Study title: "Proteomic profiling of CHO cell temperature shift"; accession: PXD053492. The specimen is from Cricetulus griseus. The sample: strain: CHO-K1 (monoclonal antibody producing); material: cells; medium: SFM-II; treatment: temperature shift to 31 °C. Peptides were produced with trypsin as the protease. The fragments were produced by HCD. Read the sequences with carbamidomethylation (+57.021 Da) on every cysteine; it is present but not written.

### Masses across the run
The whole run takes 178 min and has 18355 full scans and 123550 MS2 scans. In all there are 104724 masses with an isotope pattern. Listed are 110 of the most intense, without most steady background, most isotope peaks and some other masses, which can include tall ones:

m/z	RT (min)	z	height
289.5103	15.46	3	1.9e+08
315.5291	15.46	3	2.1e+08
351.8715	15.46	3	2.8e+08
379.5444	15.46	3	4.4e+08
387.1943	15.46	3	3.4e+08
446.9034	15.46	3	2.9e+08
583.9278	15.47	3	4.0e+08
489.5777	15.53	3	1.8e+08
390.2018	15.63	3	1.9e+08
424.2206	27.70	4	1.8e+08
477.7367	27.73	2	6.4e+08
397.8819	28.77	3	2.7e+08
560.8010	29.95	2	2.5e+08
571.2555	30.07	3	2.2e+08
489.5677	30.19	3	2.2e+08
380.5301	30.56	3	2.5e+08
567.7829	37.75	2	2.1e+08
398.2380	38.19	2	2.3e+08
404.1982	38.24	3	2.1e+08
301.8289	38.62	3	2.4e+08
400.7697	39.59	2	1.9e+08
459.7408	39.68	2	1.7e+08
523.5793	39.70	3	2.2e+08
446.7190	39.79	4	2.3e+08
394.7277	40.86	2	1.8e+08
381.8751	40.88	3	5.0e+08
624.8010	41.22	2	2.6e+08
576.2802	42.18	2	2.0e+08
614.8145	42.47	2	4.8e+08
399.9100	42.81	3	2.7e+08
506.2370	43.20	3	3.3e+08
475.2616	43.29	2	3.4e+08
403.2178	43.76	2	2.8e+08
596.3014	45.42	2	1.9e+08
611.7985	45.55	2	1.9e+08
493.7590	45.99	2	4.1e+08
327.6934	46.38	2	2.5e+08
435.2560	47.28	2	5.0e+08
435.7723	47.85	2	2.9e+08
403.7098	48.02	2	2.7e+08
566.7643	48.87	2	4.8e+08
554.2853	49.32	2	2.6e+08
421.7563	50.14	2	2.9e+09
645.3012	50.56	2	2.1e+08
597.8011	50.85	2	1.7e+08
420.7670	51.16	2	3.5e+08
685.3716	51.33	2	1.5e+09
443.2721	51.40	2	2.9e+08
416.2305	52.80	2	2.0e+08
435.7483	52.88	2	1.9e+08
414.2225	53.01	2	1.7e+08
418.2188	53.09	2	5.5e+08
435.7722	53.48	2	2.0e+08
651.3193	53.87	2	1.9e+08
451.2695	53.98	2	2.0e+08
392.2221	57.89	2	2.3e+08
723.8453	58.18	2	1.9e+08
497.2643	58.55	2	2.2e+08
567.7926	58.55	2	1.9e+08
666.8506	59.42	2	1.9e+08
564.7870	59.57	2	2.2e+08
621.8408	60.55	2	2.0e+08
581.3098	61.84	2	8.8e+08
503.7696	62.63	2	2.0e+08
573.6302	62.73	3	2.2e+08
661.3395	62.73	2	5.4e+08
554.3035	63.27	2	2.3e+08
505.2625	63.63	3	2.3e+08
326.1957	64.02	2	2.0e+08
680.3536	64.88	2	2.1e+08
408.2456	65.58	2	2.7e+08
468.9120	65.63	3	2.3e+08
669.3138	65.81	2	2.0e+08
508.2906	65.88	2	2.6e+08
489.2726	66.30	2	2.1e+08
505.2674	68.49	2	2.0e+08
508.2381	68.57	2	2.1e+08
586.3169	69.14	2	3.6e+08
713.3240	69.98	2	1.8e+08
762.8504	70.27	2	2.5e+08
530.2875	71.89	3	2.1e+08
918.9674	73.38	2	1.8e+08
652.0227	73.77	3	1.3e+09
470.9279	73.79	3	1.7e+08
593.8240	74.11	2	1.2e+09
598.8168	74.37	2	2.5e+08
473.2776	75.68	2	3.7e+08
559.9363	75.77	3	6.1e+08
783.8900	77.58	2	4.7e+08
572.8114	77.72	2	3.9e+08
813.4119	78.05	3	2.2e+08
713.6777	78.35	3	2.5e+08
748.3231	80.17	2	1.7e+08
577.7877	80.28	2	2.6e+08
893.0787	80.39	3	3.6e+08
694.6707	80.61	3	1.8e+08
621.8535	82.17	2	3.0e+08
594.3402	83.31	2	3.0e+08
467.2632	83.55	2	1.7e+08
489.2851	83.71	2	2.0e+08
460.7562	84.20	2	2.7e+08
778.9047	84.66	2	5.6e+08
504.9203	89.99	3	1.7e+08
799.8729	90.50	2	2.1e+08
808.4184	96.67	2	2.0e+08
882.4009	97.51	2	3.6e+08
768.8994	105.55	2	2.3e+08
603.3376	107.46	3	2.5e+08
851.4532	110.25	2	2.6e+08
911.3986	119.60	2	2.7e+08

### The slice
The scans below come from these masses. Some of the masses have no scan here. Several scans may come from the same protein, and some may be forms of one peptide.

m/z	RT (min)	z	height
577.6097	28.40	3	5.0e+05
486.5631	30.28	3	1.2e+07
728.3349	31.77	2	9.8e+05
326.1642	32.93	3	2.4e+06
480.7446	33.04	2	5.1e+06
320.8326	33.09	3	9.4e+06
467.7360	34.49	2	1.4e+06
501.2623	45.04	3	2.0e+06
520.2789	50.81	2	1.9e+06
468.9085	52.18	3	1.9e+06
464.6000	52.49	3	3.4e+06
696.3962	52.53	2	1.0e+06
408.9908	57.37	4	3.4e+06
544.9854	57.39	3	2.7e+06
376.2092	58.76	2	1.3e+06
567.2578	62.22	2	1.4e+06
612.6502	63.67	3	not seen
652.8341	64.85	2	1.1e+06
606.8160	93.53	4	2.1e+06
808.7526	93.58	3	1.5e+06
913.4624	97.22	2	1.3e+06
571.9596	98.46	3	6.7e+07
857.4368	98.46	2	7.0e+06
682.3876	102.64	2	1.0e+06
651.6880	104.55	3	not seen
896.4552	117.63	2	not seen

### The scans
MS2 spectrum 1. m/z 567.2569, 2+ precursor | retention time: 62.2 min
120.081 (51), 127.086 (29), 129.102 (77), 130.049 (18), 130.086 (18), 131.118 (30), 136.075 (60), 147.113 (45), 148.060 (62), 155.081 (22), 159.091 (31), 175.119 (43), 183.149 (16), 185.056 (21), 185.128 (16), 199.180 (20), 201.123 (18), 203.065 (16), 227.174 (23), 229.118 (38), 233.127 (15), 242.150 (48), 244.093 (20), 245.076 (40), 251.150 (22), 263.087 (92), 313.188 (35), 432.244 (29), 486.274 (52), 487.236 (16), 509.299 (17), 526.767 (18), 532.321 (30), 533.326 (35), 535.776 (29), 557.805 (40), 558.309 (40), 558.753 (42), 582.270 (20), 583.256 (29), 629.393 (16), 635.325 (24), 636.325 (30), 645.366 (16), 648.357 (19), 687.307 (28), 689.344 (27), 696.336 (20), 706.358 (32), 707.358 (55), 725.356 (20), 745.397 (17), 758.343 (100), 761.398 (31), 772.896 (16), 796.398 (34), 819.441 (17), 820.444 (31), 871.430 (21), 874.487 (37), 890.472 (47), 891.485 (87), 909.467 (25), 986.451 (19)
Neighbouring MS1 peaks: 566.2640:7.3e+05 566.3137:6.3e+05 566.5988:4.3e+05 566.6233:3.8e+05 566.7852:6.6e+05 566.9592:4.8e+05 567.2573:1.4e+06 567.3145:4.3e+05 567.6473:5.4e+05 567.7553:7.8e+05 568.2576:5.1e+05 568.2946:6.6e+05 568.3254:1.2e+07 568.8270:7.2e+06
Call: LHSSDFALDE
Certainty: 99%
Protein: BAG family molecular chaperone regulator 1 (A0A8C2MWD5)
Fragment matches: 148.060 (y1) | 263.087 (y2) | 251.150 (b2) | 687.307 (b6) | 758.343 (b7) | 871.430 (b8) | 986.451 (b9) | 130.049 (y1-H2O) | 245.076 (y2-H2O) | 120.081 (Imm-F)

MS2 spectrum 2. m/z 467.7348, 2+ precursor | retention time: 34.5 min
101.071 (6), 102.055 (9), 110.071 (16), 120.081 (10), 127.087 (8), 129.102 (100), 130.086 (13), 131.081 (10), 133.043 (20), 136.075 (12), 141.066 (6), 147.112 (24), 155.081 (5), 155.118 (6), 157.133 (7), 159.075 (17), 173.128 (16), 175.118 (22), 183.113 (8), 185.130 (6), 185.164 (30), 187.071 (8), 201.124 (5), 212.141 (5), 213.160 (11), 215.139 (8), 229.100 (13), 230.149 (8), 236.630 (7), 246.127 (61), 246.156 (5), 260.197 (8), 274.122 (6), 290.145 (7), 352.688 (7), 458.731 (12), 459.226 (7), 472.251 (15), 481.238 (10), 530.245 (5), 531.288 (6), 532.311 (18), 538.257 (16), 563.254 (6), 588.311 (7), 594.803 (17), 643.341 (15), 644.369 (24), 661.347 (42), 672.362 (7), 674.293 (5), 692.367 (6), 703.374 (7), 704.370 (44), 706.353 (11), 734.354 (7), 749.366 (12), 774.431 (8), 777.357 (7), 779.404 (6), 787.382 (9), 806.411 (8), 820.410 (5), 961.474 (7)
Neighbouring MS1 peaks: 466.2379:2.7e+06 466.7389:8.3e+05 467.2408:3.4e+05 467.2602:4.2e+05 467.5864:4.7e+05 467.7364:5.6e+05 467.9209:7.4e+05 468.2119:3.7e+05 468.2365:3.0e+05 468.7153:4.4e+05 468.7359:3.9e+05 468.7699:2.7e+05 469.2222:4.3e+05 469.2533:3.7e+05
Call: CLETGNLK
Certainty: 99%
Protein: Dehydrogenase/reductase 7 (LOC100752553, G3IAP8)
Fragment matches: 147.112 (y1) | 260.197 (y2) | 532.311 (y5) | 661.347 (y6) | 774.431 (y7) | 274.122 (b2) | 129.102 (y1-H2O) | 130.086 (y1-NH3) | 643.341 (y6-H2O) | 133.043 (a1) | 246.127 (a2) | 458.731 (prec-H2O++) | 459.226 (prec-NH3++) | 102.055 (Imm-E)

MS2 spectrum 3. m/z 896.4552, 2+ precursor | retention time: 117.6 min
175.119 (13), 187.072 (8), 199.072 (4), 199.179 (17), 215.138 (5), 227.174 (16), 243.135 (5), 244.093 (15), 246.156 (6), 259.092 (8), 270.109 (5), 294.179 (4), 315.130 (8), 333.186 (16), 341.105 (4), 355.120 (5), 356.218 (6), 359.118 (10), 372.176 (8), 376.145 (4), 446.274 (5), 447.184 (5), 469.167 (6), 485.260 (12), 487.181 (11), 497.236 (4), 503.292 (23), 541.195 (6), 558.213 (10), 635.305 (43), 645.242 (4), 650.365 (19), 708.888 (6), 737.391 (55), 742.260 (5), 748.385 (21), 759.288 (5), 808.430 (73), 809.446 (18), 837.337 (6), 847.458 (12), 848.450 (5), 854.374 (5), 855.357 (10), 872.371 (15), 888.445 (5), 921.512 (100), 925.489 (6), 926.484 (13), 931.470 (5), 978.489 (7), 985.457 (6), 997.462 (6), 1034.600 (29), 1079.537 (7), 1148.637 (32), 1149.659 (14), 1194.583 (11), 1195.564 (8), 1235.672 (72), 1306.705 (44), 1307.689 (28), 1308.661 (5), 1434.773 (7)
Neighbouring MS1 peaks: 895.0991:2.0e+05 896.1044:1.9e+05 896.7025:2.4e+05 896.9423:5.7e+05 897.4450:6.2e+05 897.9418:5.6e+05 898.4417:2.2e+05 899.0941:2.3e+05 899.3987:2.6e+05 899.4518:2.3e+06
Call: ILEEIDTMVLPEDFK
Certainty: 99%
Protein: BAG family molecular chaperone regulator 1 (A0A8C2MWD5)
Fragment matches: 294.179 (y2) | 635.305 (y5) | 748.385 (y6) | 847.458 (y7) | 978.489 (y8) | 1079.537 (y9) | 1194.583 (y10) | 227.174 (b2) | 356.218 (b3) | 485.260 (b4) | 199.179 (a2)
Likely interfering peptide: GDADQASNILASFGLSAR (2+, m/z 896.94): 175.119 (y1) | 244.093 (b3) | 246.156 (y2) | 333.186 (y3) | 359.118 (b4) | 446.274 (y4) | 487.181 (b5) | 503.292 (y5) | 558.213 (b6) | 645.242 (b7) | 650.365 (y6) | 737.391 (y7) | 759.288 (b8) | 808.430 (y8) | 872.371 (b9) | 921.512 (y9) | 985.457 (b10) | 1034.600 (y10) | 1148.637 (y11) | 1235.672 (y12) | 1306.705 (y13) | 1434.773 (y14)

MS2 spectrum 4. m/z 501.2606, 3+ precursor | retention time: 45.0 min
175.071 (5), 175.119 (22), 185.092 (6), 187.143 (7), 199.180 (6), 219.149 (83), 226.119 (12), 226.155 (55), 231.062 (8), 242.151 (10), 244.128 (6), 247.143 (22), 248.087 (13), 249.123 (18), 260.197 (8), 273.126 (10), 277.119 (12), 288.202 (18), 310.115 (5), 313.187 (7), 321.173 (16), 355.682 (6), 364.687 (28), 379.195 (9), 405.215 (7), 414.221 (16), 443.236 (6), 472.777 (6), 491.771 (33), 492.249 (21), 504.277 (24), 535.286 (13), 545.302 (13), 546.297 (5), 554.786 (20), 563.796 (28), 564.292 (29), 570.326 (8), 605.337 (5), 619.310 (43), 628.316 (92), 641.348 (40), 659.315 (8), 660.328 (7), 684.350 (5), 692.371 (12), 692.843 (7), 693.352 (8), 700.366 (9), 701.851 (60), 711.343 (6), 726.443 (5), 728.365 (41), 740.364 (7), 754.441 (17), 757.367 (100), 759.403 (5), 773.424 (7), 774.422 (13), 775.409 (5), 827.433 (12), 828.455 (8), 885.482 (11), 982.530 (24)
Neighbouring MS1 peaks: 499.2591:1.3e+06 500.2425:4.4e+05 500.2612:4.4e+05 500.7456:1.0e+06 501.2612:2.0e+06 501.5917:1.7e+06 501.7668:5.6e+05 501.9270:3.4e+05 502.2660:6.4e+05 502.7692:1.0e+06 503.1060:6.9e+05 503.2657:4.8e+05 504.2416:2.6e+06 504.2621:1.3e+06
Call: VFEGSPKPDEQLR
Certainty: 99%
Protein: Neutral cholesterol ester hydrolase 1 (Nceh1, G3H6H1)
Fragment matches: 175.119 (y1) | 288.202 (y2) | 545.302 (y4) | 660.328 (y5) | 379.195 (y6++) | 885.482 (y7) | 443.236 (y7++) | 982.530 (y8) | 491.771 (y8++) | 535.286 (y9++) | 563.796 (y10++) | 628.316 (y11++) | 701.851 (y12++) | 247.143 (b2) | 740.364 (y6-NH3) | 554.786 (y10-H2O++) | 619.310 (y11-H2O++) | 692.843 (y12-H2O++) | 728.365 (b7-NH3) | 364.687 (b7-NH3++) | 219.149 (a2) | 185.092 (internal SP) | 226.155 (internal PK) | 242.151 (internal QL) | 249.123 (internal FE-CO) | 277.119 (internal FE) | 313.187 (internal SPK) | 564.292 (y10++ 13C)

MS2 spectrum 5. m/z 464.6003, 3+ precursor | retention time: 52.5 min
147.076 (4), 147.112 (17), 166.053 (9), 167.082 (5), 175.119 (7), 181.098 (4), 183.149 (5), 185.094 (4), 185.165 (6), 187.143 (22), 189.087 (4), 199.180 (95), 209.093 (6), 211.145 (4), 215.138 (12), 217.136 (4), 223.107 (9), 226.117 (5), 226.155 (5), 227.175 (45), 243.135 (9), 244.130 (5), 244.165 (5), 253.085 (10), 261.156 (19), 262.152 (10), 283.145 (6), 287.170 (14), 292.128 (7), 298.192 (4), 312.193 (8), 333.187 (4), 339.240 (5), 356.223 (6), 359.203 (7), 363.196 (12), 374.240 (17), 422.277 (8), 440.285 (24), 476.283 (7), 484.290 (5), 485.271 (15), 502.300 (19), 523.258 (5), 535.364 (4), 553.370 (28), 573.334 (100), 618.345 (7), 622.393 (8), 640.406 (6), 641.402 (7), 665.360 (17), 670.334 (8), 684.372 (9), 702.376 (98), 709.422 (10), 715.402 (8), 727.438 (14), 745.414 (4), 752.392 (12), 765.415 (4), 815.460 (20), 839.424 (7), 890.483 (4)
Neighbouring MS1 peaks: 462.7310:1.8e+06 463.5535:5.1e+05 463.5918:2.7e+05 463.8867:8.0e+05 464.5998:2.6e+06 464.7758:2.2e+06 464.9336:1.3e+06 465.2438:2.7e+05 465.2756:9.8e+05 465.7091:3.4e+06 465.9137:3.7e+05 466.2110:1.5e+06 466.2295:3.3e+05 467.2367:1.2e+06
Call: KPLTLSSYQINK
Certainty: 99%
Protein: Cystatin-B (Cstb, G3IKQ6)
Fragment matches: 147.112 (y1) | 261.156 (y2) | 374.240 (y3) | 502.300 (y4) | 665.360 (y5) | 333.187 (y5++) | 752.392 (y6) | 839.424 (y7) | 226.155 (b2) | 339.240 (b3) | 440.285 (b4) | 553.370 (b5) | 640.406 (b6) | 727.438 (b7) | 244.130 (y2-NH3) | 484.290 (y4-H2O) | 485.271 (y4-NH3) | 243.135 (y4-NH3++) | 422.277 (b4-H2O) | 535.364 (b5-H2O) | 622.393 (b6-H2O) | 312.193 (b6-NH3++) | 709.422 (b7-H2O)

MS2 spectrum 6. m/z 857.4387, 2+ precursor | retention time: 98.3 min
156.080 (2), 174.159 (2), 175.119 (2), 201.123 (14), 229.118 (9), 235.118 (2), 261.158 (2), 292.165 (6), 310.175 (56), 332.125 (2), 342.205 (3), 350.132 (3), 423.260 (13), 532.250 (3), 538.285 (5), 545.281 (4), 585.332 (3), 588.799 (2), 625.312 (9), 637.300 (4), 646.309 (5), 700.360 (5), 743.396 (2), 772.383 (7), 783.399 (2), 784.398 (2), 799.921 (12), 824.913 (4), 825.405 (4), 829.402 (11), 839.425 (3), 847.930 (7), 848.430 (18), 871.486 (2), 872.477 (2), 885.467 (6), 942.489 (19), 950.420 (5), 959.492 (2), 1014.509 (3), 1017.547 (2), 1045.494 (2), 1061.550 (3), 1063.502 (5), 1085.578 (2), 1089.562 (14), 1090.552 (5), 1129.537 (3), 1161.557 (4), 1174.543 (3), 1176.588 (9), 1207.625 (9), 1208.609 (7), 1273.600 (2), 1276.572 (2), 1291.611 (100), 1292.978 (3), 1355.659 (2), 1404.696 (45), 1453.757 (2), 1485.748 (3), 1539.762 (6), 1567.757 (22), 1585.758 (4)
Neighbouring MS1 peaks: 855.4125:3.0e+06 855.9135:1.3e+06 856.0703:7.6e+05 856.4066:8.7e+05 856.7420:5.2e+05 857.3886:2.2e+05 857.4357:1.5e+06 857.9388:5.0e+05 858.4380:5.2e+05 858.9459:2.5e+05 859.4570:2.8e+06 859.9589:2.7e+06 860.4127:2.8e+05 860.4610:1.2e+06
Call: DIISRDELFSDIYK
Certainty: 99%
Protein: Translationally-controlled tumor protein (Tpt1, A0A8C2MTK2)
Fragment matches: 310.175 (y2) | 423.260 (y3) | 538.285 (y4) | 625.312 (y5) | 772.383 (y6) | 885.467 (y7) | 1014.509 (y8) | 1129.537 (y9) | 1485.748 (y12) | 799.921 (y13++) | 229.118 (b2) | 342.205 (b3) | 585.332 (b5) | 700.360 (b6) | 829.402 (b7) | 942.489 (b8) | 1089.562 (b9) | 545.281 (b9++) | 1176.588 (b10) | 588.799 (b10++) | 1291.611 (b11) | 646.309 (b11++) | 1404.696 (b12) | 1567.757 (b13) | 292.165 (y2-H2O) | 1355.659 (y11-NH3) | 1273.600 (b11-H2O) | 637.300 (b11-H2O++) | 201.123 (a2) | 1539.762 (a13) | 848.430 (prec-H2O++) | 261.158 (internal LF) | 332.125 (internal FSD-H2O) | 350.132 (internal FSD)

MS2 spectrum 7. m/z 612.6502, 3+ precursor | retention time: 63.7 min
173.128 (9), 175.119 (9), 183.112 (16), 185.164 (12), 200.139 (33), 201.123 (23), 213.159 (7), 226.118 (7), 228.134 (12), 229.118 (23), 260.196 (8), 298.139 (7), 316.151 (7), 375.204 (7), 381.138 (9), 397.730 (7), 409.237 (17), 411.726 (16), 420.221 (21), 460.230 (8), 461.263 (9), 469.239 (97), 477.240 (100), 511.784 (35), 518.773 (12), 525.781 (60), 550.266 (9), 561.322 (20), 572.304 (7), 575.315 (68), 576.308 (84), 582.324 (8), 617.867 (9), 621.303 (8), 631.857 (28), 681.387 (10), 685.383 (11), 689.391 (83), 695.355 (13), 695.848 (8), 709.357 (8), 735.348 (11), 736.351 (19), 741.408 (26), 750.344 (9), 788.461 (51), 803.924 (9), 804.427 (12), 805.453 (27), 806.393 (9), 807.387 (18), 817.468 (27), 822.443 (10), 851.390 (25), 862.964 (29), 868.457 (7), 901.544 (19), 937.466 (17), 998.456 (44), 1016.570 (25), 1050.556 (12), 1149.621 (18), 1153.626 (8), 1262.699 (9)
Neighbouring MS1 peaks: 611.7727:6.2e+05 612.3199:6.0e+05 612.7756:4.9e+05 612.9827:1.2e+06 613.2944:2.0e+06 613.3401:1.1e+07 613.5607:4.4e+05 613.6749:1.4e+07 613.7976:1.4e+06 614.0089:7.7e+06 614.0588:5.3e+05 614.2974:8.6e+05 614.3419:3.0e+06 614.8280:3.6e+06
Call: no confident match
Part of the spectrum fits: LDKSQIHDIVLVGGSTR (3+, m/z 613.34): 175.119 (y1) | 229.118 (b2) | 420.221 (y4) | 477.240 (y5) | 572.304 (b5) | 576.308 (y6) | 689.391 (y7) | 788.461 (y8) | 822.443 (b7) | 901.544 (y9) | 1016.570 (y10) | 1050.556 (b9) | 1149.621 (b10) | 1153.626 (y11)

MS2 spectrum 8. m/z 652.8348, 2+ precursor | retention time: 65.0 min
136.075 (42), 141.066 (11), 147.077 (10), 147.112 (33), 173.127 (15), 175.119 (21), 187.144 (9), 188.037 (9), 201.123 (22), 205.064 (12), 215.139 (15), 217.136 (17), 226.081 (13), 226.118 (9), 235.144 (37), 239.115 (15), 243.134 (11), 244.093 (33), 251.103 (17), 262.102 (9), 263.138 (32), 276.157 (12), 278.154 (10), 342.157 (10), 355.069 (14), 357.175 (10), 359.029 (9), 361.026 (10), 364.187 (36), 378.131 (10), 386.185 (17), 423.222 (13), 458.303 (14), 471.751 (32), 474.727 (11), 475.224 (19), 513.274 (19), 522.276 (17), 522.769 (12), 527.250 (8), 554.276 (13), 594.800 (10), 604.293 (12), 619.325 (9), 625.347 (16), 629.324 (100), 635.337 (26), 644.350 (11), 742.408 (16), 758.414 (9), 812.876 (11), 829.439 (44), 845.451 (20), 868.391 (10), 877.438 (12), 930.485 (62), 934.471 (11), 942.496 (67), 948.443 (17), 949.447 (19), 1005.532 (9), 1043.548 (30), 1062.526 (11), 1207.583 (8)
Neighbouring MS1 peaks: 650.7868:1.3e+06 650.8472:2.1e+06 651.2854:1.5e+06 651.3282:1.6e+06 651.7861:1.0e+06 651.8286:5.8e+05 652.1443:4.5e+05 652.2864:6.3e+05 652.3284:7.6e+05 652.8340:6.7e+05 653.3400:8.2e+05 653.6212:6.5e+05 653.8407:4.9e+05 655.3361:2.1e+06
Call: SSSLTSIPEEVR
Certainty: 99%
Protein: SCY1-like protein 2 isoform X2 (LOC103160199, A0A9J7J7E3)
Fragment matches: 175.119 (y1) | 629.324 (y5) | 742.408 (y6) | 829.439 (y7) | 930.485 (y8) | 262.102 (b3) | 244.093 (b3-H2O) | 357.175 (b4-H2O) | 147.077 (a2)
Likely interfering peptide: VYTPSNADIGLR (2+, m/z 653.34): 263.138 (b2) | 364.187 (b3) | 758.414 (y7) | 845.451 (y8) | 942.496 (y9) | 1043.548 (y10)

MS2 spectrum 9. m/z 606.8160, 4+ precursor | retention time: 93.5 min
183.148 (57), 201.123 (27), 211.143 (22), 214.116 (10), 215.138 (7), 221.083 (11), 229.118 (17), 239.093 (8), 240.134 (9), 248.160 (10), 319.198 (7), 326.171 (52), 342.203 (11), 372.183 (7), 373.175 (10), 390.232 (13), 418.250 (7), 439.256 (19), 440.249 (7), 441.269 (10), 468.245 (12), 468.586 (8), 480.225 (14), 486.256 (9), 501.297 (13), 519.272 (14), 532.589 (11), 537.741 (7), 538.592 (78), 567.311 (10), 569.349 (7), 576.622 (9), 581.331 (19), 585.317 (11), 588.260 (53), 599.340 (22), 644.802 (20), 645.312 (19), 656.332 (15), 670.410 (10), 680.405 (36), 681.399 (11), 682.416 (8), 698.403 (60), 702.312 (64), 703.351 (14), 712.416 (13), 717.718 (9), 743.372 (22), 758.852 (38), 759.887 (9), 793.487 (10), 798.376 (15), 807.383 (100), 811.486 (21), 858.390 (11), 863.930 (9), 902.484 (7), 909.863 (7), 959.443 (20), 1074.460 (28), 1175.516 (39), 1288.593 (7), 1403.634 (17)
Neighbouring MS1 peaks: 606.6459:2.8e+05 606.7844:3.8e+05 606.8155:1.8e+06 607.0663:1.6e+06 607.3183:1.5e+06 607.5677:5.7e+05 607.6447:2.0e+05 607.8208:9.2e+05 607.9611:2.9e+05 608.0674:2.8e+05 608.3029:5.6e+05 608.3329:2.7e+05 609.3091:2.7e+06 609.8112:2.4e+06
Call: EKDILVLPLDLTDTDSHEAATK
Certainty: 99%
Protein: Dehydrogenase/reductase 7 (LOC100752553, G3IAP8)
Fragment matches: 248.160 (y2) | 319.198 (y3) | 390.232 (y4) | 519.272 (y5) | 656.332 (y6) | 743.372 (y7) | 372.183 (y7++) | 858.390 (y8) | 959.443 (y9) | 480.225 (y9++) | 1074.460 (y10) | 537.741 (y10++) | 1175.516 (y11) | 588.260 (y11++) | 1288.593 (y12) | 644.802 (y12++) | 1403.634 (y13) | 702.312 (y13++) | 758.852 (y14++) | 807.383 (y15++) | 538.592 (y15+++) | 863.930 (y16++) | 373.175 (b3) | 486.256 (b4) | 599.340 (b5) | 698.403 (b6) | 811.486 (b7) | 798.376 (y15-H2O++) | 240.134 (b2-H2O) | 468.245 (b4-H2O) | 581.331 (b5-H2O) | 680.405 (b6-H2O) | 793.487 (b7-H2O) | 670.410 (a6) | 183.148 (internal LP-CO) | 201.123 (internal DI-CO) | 211.143 (internal LP) | 215.138 (internal LT) | 229.118 (internal DI) | 326.171 (internal PLD) | 342.203 (internal DIL) | 439.256 (internal LPLD) | 441.269 (internal DILV)

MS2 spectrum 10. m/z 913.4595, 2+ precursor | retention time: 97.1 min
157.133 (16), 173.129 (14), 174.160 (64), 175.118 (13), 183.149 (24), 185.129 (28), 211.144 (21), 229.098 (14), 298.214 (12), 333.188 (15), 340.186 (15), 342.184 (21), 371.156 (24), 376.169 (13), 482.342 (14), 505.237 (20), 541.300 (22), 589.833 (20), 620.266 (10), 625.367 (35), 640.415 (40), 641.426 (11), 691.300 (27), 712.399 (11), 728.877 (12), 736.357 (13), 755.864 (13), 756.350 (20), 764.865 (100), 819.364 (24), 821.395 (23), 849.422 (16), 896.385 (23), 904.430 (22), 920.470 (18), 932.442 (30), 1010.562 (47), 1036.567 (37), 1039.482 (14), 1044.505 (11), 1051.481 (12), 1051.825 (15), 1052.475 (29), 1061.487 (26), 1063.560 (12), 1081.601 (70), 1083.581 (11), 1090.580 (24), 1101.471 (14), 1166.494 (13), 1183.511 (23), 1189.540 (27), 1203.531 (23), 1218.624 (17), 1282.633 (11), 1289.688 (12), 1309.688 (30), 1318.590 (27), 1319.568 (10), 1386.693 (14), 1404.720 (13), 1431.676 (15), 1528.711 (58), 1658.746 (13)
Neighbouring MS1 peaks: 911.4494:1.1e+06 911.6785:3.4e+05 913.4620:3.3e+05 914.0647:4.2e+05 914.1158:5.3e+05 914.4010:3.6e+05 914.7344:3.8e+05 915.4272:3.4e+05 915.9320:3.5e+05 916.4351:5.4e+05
Call: ALLPLEQELQADGDGTR
Certainty: 90%
Protein: Peroxisome biogenesis factor 10 (Pex10, G3I1X6)
Fragment matches: 175.118 (y1) | 333.188 (y3) | 505.237 (y5) | 620.266 (y6) | 691.300 (y7) | 819.364 (y8) | 932.442 (y9) | 1061.487 (y10) | 1189.540 (y11) | 1318.590 (y12) | 1431.676 (y13) | 1528.711 (y14) | 764.865 (y14++) | 821.395 (y15++) | 185.129 (b2) | 298.214 (b3) | 755.864 (y14-H2O++) | 756.350 (y14-NH3++) | 157.133 (a2) | 340.186 (internal PLE)

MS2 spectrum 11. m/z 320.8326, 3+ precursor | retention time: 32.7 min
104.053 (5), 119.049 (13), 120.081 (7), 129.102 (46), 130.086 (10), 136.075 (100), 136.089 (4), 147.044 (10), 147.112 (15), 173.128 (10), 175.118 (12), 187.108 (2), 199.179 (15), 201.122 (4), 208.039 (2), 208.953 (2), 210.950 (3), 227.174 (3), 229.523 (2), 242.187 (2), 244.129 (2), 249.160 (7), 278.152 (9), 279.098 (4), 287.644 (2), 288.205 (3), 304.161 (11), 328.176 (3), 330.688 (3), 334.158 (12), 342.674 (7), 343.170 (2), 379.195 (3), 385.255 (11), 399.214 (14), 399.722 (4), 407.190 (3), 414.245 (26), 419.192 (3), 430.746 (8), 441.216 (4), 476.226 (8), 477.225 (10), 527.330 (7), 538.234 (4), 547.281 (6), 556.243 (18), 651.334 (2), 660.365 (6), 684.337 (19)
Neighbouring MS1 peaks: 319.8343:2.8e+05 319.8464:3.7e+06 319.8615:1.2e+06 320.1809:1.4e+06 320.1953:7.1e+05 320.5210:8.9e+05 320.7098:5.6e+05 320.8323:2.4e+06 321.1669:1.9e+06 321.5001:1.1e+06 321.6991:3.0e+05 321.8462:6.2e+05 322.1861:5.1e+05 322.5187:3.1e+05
Call: YIKDYMK
Certainty: 99%
Protein: Translationally-controlled tumor protein (Tpt1, A0A8C2MTK2)
Fragment matches: 147.112 (y1) | 278.152 (y2) | 441.216 (y3) | 556.243 (y4) | 684.337 (y5) | 342.674 (y5++) | 399.214 (y6++) | 129.102 (y1-H2O) | 130.086 (y1-NH3) | 538.234 (y4-H2O) | 334.158 (y5-NH3++) | 249.160 (a2) | 242.187 (internal IK) | 244.129 (internal KD) | 279.098 (internal DY) | 407.190 (internal KDY) | 104.053 (Imm-M) | 136.075 (Imm-Y)

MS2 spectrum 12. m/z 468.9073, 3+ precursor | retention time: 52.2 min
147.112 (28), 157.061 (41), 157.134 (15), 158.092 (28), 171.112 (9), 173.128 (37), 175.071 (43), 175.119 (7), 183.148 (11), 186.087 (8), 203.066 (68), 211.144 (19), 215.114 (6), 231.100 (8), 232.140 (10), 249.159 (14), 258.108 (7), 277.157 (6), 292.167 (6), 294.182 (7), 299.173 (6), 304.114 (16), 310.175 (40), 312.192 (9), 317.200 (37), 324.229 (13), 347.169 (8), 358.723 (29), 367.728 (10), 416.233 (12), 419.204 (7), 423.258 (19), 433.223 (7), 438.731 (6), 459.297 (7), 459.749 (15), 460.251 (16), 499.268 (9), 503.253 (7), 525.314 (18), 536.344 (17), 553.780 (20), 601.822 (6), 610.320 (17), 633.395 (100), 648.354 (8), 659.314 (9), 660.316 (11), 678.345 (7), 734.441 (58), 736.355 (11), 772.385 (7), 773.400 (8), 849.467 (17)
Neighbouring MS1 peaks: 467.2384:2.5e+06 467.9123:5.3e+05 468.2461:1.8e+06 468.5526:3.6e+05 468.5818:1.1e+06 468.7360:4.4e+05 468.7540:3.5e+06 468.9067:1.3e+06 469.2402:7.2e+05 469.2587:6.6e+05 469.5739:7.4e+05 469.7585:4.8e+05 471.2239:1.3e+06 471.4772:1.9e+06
Call: NALTEEVTKPM[+15.9949]R
Certainty: 90%
Protein: Dehydrogenase/reductase 7 (LOC100752553, G3IAP8)
Fragment matches: 175.119 (y1) | 419.204 (y3) | 648.354 (y5) | 438.731 (y7++) | 503.253 (y8++) | 553.780 (y9++) | 610.320 (y10++) | 186.087 (b2) | 299.173 (b3) | 158.092 (a2)
Likely interfering peptide: SDTPLIYK (2+, m/z 468.76): 147.112 (y1) | 203.066 (b2) | 304.114 (b3) | 310.175 (y2) | 423.258 (y3) | 536.344 (y4) | 633.395 (y5) | 734.441 (y6) | 849.467 (y7)

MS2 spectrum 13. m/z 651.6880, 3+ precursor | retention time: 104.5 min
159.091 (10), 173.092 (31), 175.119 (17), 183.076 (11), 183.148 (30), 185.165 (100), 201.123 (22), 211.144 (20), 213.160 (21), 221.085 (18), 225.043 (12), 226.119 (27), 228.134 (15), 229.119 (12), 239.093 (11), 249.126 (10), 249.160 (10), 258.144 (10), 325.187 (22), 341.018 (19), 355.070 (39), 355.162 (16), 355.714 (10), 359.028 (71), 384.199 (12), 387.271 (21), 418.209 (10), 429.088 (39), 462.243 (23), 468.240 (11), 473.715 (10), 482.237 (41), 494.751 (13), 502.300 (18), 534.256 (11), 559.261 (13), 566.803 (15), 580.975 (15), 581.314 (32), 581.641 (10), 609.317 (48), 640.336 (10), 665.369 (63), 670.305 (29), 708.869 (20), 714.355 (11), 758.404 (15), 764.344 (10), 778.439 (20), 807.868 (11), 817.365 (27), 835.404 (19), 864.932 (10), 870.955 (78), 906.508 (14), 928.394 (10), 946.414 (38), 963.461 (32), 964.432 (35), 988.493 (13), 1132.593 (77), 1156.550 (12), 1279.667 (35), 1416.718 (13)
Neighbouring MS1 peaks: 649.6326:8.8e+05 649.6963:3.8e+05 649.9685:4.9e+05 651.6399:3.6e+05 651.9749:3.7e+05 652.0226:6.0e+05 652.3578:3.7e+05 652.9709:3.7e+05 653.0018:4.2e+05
Call: LVPQVHFPEQIYDVIR
Certainty: 99%
Protein: Neutral cholesterol ester hydrolase 1 (Nceh1, G3H6H1)
Fragment matches: 175.119 (y1) | 387.271 (y3) | 502.300 (y4) | 665.369 (y5) | 778.439 (y6) | 906.508 (y7) | 1132.593 (y9) | 566.803 (y9++) | 1279.667 (y10) | 640.336 (y10++) | 1416.718 (y11) | 708.869 (y11++) | 758.404 (y12++) | 870.955 (y14++) | 580.975 (y14+++) | 213.160 (b2) | 185.165 (a2) | 325.187 (internal VPQ) | 355.162 (internal PEQ) | 384.199 (internal VHF) | 462.243 (internal PQVH) | 534.256 (internal EQIY) | 609.317 (internal PQVHF)

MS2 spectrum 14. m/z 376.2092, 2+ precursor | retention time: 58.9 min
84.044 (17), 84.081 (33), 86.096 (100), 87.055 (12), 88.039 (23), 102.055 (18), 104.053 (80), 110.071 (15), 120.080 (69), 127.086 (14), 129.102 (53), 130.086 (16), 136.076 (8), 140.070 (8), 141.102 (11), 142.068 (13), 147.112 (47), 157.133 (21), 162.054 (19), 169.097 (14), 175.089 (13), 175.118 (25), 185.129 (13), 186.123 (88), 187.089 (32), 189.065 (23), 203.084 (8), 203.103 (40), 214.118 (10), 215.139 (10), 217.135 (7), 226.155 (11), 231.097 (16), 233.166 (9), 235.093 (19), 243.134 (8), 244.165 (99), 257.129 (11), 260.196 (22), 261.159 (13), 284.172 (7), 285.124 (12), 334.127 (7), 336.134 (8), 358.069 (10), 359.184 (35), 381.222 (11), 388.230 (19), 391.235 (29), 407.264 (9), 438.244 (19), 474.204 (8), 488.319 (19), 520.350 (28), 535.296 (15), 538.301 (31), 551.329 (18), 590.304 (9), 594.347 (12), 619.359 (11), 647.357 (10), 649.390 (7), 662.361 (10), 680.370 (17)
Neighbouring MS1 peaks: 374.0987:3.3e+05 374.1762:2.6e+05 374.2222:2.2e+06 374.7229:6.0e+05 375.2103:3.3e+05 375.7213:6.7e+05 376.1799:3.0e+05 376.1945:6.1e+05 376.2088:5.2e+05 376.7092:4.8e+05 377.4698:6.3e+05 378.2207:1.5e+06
Call: AELGHPK
Certainty: 99%
Protein: Coiled-coil domain-containing protein 57 (Ccdc57, G3GXD8)
Fragment matches: 147.112 (y1) | 244.165 (y2) | 381.222 (y3) | 438.244 (y4) | 551.329 (y5) | 680.370 (y6) | 129.102 (y1-H2O) | 130.086 (y1-NH3) | 226.155 (y2-H2O) | 662.361 (y6-H2O) | 84.044 (Imm-E-H2O) | 84.081 (Imm-K-NH3) | 86.096 (Imm-L/I) | 102.055 (Imm-E) | 110.071 (Imm-H)

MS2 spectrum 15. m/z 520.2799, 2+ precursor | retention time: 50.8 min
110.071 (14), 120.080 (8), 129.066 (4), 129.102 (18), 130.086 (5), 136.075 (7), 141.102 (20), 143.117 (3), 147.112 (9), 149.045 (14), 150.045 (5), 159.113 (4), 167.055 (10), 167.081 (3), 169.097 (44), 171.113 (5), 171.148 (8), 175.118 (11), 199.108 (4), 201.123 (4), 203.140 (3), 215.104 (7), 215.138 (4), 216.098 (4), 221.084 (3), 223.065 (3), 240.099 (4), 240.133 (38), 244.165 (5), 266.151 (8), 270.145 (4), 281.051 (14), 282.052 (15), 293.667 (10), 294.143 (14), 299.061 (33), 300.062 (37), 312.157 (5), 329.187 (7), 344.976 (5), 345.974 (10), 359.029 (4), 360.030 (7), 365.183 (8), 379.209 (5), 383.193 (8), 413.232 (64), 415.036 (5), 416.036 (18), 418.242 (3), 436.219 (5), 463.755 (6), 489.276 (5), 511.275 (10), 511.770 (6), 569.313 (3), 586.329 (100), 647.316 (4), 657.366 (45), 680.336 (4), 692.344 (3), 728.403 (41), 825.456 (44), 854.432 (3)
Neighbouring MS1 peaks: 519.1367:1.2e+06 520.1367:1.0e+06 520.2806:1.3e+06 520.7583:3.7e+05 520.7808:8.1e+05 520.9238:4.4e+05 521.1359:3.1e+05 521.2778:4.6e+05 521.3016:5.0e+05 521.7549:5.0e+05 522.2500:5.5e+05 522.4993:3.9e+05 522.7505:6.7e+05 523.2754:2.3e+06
Call: [+42.0106]-ATPAAPASGVR
Certainty: 99%
Protein: Protein YIPF3 (H671_1g1528, A0A061IPS1)
Fragment matches: 175.118 (y1) | 418.242 (y4) | 489.276 (y5) | 586.329 (y6) | 293.667 (y6++) | 657.366 (y7) | 329.187 (y7++) | 728.403 (y8) | 825.456 (y9) | 413.232 (y9++) | 463.755 (y10++) | 215.104 (b2) | 312.157 (b3) | 383.193 (b4) | 294.143 (b3-H2O) | 365.183 (b4-H2O) | 436.219 (b5-H2O) | 511.275 (prec-H2O++) | 511.770 (prec-NH3++) | 141.102 (internal PA-CO) | 169.097 (internal PA) | 171.113 (internal TP-CO) | 199.108 (internal TP) | 216.098 (internal ASG) | 240.133 (internal PAA) | 270.145 (internal TPA)

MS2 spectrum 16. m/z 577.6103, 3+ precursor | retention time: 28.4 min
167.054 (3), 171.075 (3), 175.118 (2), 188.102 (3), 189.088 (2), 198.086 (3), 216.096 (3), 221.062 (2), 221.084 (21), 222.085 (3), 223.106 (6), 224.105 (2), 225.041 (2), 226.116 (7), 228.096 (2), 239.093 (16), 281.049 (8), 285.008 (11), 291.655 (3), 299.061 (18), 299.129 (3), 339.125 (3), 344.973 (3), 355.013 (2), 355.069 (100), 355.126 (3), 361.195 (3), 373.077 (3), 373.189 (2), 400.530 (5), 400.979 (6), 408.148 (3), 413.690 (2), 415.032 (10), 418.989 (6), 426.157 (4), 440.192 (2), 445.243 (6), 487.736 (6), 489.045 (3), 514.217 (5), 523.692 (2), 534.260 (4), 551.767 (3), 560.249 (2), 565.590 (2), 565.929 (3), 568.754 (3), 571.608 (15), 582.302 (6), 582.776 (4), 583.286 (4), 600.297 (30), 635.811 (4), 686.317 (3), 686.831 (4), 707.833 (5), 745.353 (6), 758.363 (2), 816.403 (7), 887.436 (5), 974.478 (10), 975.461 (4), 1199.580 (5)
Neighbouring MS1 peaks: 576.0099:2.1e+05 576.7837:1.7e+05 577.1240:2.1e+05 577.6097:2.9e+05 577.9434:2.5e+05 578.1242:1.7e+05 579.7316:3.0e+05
Call: QSTGSAPQSAAYHGVNR
Certainty: 99%
Protein: AT-rich interaction domain 1A (Arid1a, A0A8C2N3K2)
Fragment matches: 175.118 (y1) | 445.243 (y4) | 582.302 (y5) | 291.655 (y5++) | 745.353 (y6) | 373.189 (y6++) | 816.403 (y7) | 887.436 (y8) | 974.478 (y9) | 487.736 (y9++) | 551.767 (y10++) | 1199.580 (y11) | 600.297 (y11++) | 635.811 (y12++) | 707.833 (y14++) | 758.363 (y15++) | 216.096 (b2) | 198.086 (b2-H2O) | 299.129 (b3-H2O) | 514.217 (b6-H2O) | 188.102 (a2) | 571.608 (prec-H2O+++)

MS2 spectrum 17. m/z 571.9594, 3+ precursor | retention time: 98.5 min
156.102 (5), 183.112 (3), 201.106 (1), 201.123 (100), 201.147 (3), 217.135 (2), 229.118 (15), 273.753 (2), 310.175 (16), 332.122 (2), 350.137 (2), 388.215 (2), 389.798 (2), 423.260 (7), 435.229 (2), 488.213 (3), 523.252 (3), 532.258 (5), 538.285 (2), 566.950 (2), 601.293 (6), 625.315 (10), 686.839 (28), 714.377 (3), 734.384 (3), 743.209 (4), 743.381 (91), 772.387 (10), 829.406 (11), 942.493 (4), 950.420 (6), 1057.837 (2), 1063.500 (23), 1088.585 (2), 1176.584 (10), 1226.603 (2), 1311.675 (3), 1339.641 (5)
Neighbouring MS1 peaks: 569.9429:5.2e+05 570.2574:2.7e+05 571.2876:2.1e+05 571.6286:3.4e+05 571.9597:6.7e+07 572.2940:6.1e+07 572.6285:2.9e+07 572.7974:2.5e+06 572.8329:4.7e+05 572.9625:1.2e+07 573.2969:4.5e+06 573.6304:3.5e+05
The same neutral mass as scan 6, at another charge and at about the same time. Recurring here: scan 6's b7, b8, b10, y2, y3, y4, y5 and y6.
Call: DIISRDELFSDIYK
Certainty: 99%
Protein: Translationally-controlled tumor protein (Tpt1, A0A8C2MTK2)
Fragment matches: 310.175 (y2) | 423.260 (y3) | 538.285 (y4) | 625.315 (y5) | 772.387 (y6) | 686.839 (y11++) | 743.381 (y12++) | 229.118 (b2) | 829.406 (b7) | 942.493 (b8) | 1176.584 (b10) | 734.384 (y12-H2O++) | 201.123 (a2) | 332.122 (internal FSD-H2O) | 350.137 (internal FSD)

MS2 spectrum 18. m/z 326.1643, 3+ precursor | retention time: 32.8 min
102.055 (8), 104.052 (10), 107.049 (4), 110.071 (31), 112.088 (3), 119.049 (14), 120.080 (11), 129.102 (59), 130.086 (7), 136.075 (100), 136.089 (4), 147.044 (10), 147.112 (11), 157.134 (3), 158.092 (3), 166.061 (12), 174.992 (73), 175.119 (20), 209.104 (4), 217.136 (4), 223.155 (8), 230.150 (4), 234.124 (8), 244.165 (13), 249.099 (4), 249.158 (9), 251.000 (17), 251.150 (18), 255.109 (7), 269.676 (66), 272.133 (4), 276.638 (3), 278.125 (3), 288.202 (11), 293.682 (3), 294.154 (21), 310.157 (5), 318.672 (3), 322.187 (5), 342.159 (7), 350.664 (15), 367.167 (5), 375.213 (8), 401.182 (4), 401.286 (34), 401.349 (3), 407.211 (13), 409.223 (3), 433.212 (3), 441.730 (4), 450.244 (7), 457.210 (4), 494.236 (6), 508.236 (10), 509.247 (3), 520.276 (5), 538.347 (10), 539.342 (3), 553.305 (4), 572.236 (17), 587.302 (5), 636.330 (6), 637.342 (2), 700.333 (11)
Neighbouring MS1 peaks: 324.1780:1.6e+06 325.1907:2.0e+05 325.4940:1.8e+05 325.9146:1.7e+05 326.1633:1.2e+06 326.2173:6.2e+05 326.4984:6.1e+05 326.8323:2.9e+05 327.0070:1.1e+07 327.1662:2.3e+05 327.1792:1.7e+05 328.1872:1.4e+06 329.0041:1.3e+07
Against scan 11, this peptide measures about 16.00 Da heavier. Shared peaks include scan 11's y1. Shifted by that mass, divided by the ion's charge: scan 11's y3 to 457.210, y4 to 572.236, y5 to 700.333, y5++ to 350.664, y6++ to 407.211.
Call: YIKDYM[+15.9949]K
Certainty: 99%
Protein: Translationally-controlled tumor protein (Tpt1, A0A8C2MTK2)
Fragment matches: 147.112 (y1) | 457.210 (y3) | 572.236 (y4) | 700.333 (y5) | 350.664 (y5++) | 407.211 (y6++) | 520.276 (b4) | 129.102 (y1-H2O) | 130.086 (y1-NH3) | 230.150 (y2-CH4SO) | 508.236 (y4-CH4SO) | 636.330 (y5-CH4SO) | 318.672 (y5-CH4SO++) | 342.159 (y5-NH3++) | 375.213 (y6-CH4SO++) | 249.158 (a2) | 104.052 (Imm-M) | 136.075 (Imm-Y)

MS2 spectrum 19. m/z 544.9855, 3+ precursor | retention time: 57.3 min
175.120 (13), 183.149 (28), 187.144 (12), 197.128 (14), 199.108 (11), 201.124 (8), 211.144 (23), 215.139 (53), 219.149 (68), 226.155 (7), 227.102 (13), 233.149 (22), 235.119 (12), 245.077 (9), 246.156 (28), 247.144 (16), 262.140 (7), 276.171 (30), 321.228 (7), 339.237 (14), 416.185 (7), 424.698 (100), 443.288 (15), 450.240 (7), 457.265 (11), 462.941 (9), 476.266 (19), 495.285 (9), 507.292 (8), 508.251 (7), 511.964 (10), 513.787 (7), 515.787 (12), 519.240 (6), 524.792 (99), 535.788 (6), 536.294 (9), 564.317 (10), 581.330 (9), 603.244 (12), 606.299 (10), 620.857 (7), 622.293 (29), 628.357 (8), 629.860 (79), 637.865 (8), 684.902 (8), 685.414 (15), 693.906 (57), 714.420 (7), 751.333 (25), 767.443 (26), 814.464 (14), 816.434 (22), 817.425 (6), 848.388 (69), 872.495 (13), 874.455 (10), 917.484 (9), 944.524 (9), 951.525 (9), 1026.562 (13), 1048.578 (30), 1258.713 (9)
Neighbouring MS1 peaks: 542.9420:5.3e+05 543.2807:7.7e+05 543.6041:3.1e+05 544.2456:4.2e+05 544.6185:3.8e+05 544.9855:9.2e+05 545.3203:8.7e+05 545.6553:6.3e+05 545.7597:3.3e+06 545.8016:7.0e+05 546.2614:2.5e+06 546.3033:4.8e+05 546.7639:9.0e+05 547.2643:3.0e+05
Call: VFKPLPHENKPLTL
Certainty: 99%
Protein: Cystatin-B (Cstb, G3IKQ6)
Fragment matches: 233.149 (y2) | 443.288 (y4) | 814.464 (y7) | 951.525 (y8) | 476.266 (y8++) | 1048.578 (y9) | 524.792 (y9++) | 581.330 (y10++) | 1258.713 (y11) | 629.860 (y11++) | 693.906 (y12++) | 462.941 (y12+++) | 767.443 (y13++) | 511.964 (y13+++) | 247.144 (b2) | 215.139 (y2-H2O) | 515.787 (y9-H2O++) | 620.857 (y11-H2O++) | 684.902 (y12-H2O++) | 219.149 (a2) | 183.149 (internal PL-CO) | 211.144 (internal PL) | 226.155 (internal KP) | 235.119 (internal PH) | 276.171 (internal FK) | 339.237 (internal KPL) | 606.299 (internal PHENK)

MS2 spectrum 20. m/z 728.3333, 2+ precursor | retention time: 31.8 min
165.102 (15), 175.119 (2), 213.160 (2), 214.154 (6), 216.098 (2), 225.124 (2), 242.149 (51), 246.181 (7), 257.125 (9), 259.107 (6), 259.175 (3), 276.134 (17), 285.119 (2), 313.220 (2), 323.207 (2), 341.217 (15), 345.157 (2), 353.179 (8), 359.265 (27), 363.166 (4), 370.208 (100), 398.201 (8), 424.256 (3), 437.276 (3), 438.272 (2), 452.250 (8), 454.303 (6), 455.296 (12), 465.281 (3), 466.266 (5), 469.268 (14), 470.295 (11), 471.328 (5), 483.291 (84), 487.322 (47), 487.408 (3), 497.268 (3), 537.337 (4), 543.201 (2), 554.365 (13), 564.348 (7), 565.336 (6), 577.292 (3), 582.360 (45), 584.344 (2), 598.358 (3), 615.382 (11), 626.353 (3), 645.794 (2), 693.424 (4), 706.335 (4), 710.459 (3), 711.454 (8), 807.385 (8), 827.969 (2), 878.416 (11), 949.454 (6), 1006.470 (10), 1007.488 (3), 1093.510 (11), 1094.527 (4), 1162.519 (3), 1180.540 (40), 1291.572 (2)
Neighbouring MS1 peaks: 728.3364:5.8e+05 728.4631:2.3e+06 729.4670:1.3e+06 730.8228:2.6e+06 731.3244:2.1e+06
Call: FQSSGAATETTEAR
Certainty: 99%
Protein: [histone H3]-lysine(4) N-methyltransferase (Setd1a, A0A9J7JHN1)
Fragment matches: 175.119 (y1) | 577.292 (y5) | 706.335 (y6) | 807.385 (y7) | 878.416 (y8) | 949.454 (y9) | 1006.470 (y10) | 1093.510 (y11) | 1180.540 (y12) | 276.134 (b2) | 363.166 (b3) | 1162.519 (y12-H2O) | 1291.572 (y13-NH3) | 645.794 (y13-H2O++) | 259.107 (b2-NH3) | 345.157 (b3-H2O)

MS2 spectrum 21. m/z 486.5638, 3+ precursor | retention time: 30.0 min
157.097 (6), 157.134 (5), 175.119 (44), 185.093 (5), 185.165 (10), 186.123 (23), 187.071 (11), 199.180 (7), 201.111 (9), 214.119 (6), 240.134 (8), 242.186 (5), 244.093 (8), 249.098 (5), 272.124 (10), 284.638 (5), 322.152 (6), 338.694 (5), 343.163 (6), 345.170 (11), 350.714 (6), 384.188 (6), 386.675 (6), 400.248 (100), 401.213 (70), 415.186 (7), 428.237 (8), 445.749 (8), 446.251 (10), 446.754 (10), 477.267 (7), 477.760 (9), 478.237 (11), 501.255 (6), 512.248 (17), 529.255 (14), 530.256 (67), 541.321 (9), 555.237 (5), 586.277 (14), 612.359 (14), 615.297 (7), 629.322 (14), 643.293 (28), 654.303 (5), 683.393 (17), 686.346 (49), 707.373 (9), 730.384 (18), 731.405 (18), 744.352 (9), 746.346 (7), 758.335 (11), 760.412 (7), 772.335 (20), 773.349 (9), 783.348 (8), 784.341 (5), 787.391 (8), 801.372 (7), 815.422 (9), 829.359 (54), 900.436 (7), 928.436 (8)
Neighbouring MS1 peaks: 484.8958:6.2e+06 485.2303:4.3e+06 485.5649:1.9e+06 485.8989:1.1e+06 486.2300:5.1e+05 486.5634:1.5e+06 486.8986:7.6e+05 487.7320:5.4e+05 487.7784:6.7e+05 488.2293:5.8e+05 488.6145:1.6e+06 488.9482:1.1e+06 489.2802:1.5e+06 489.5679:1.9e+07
Call: RMGPSGGEGVEPER
Certainty: 99%
Protein: LIM and SH3 domain protein 1 (Lasp1, A0A3L7HCL7)
Fragment matches: 175.119 (y1) | 401.213 (y3) | 201.111 (y3++) | 530.256 (y4) | 629.322 (y5) | 686.346 (y6) | 345.170 (b3) | 529.255 (b5) | 586.277 (b6) | 643.293 (b7) | 322.152 (b7++) | 772.335 (b8) | 386.675 (b8++) | 829.359 (b9) | 415.186 (b9++) | 928.436 (b10) | 384.188 (y3-NH3) | 512.248 (y4-H2O) | 284.638 (b6-H2O++) | 900.436 (a10) | 157.097 (internal GV) | 185.093 (internal PS) | 187.071 (internal GE) | 244.093 (internal GGE) | 343.163 (internal GEGV)

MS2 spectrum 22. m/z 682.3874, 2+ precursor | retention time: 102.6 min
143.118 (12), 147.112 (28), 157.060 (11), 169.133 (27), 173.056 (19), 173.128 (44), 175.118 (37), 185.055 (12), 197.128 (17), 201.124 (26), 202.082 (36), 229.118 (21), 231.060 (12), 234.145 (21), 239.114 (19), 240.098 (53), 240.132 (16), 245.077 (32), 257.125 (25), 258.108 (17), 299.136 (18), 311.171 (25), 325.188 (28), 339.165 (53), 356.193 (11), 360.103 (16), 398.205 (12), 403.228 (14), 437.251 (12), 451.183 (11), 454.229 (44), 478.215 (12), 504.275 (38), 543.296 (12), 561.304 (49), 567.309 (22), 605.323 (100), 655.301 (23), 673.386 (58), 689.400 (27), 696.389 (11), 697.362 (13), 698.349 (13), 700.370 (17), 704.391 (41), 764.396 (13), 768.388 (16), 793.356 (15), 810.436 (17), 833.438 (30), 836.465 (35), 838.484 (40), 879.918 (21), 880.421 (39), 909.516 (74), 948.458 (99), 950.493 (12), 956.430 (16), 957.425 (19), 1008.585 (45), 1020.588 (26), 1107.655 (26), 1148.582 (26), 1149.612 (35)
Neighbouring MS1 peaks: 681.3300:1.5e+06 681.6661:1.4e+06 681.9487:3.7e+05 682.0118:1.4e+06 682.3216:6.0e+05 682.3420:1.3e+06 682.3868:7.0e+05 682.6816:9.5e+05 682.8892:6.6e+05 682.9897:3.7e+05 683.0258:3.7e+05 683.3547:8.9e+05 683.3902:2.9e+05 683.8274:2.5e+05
Call: QQVVAGINFFIK
Certainty: 99%
Protein: Cystatin-B (Cstb, G3IKQ6)
Fragment matches: 147.112 (y1) | 838.484 (y7) | 909.516 (y8) | 1008.585 (y9) | 1107.655 (y10) | 257.125 (b2) | 356.193 (b3) | 810.436 (b8) | 239.114 (b2-H2O) | 240.098 (b2-NH3) | 339.165 (b3-NH3) | 437.251 (b4-H2O) | 673.386 (prec-H2O++)
Likely interfering peptide: DGIDDESYEAIFKPVMSK (3+, m/z 681.99): 173.056 (b2) | 234.145 (y2) | 561.304 (y5) | 689.400 (y6) | 836.465 (y7) | 1020.588 (y9)

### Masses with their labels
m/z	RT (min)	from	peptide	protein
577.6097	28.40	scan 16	QSTGSAPQSAAYHGVNR	Arid1a
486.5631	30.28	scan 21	RMGPSGGEGVEPER	Lasp1
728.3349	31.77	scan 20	FQSSGAATETTEAR	Setd1a
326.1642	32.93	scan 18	YIKDYM[+15.9949]K	Tpt1
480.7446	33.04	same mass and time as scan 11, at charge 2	YIKDYMK	Tpt1
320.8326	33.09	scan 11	YIKDYMK	Tpt1
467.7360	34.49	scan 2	CLETGNLK	Dehydrogenase/reductase 7 (G3IAP8)
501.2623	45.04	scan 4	VFEGSPKPDEQLR	Nceh1
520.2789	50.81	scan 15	[+42.0106]-ATPAAPASGVR	Protein YIPF3 (A0A061IPS1)
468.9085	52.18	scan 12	NALTEEVTKPM[+15.9949]R	Dehydrogenase/reductase 7 (G3IAP8)
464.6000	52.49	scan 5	KPLTLSSYQINK	Cstb
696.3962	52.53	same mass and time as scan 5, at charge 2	KPLTLSSYQINK	Cstb
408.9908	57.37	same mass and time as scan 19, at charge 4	VFKPLPHENKPLTL	Cstb
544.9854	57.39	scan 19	VFKPLPHENKPLTL	Cstb
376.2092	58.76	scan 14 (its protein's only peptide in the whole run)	AELGHPK	Ccdc57 (rests on one peptide)
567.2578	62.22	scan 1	LHSSDFALDE	BAG family molecular chaperone regulator 1 (A0A8C2MWD5)
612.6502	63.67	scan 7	unlabelled	-
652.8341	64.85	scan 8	SSSLTSIPEEVR	SCY1-like protein 2 isoform X2 (A0A9J7J7E3)
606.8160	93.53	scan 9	EKDILVLPLDLTDTDSHEAATK	Dehydrogenase/reductase 7 (G3IAP8)
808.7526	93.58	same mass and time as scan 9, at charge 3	EKDILVLPLDLTDTDSHEAATK	Dehydrogenase/reductase 7 (G3IAP8)
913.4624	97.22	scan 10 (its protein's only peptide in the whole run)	ALLPLEQELQADGDGTR	Pex10 (rests on one peptide)
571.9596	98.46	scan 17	DIISRDELFSDIYK	Tpt1
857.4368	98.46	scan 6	DIISRDELFSDIYK	Tpt1
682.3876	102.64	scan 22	QQVVAGINFFIK	Cstb
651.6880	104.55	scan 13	LVPQVHFPEQIYDVIR	Nceh1
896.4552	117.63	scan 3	ILEEIDTMVLPEDFK	BAG family molecular chaperone regulator 1 (A0A8C2MWD5)

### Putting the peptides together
- Scans 1 and 3: 2 peptides of BAG family molecular chaperone regulator 1 (A0A8C2MWD5). These scans cover residues 295-309 and 343-352 of its 352 residues.
- Scans 2, 9 and 12: 3 peptides of Dehydrogenase/reductase 7 (LOC100752553, G3IAP8). These scans cover residues 94-123 and 244-255 of its 338 residues.
- Scans 4 and 13: 2 peptides of Neutral cholesterol ester hydrolase 1 (Nceh1, G3H6H1). These scans cover residues 94-106 and 149-164 of its 408 residues.
- Scans 5, 19 and 22: 3 peptides of Cystatin-B (Cstb, G3IKQ6). These scans cover residues 45-56 and 69-89 of its 98 residues.
- Scans 6, 11, 17 and 18: 2 peptides of Translationally-controlled tumor protein (Tpt1, A0A8C2MTK2). These scans cover residues 6-19 and 91-97 of its 176 residues.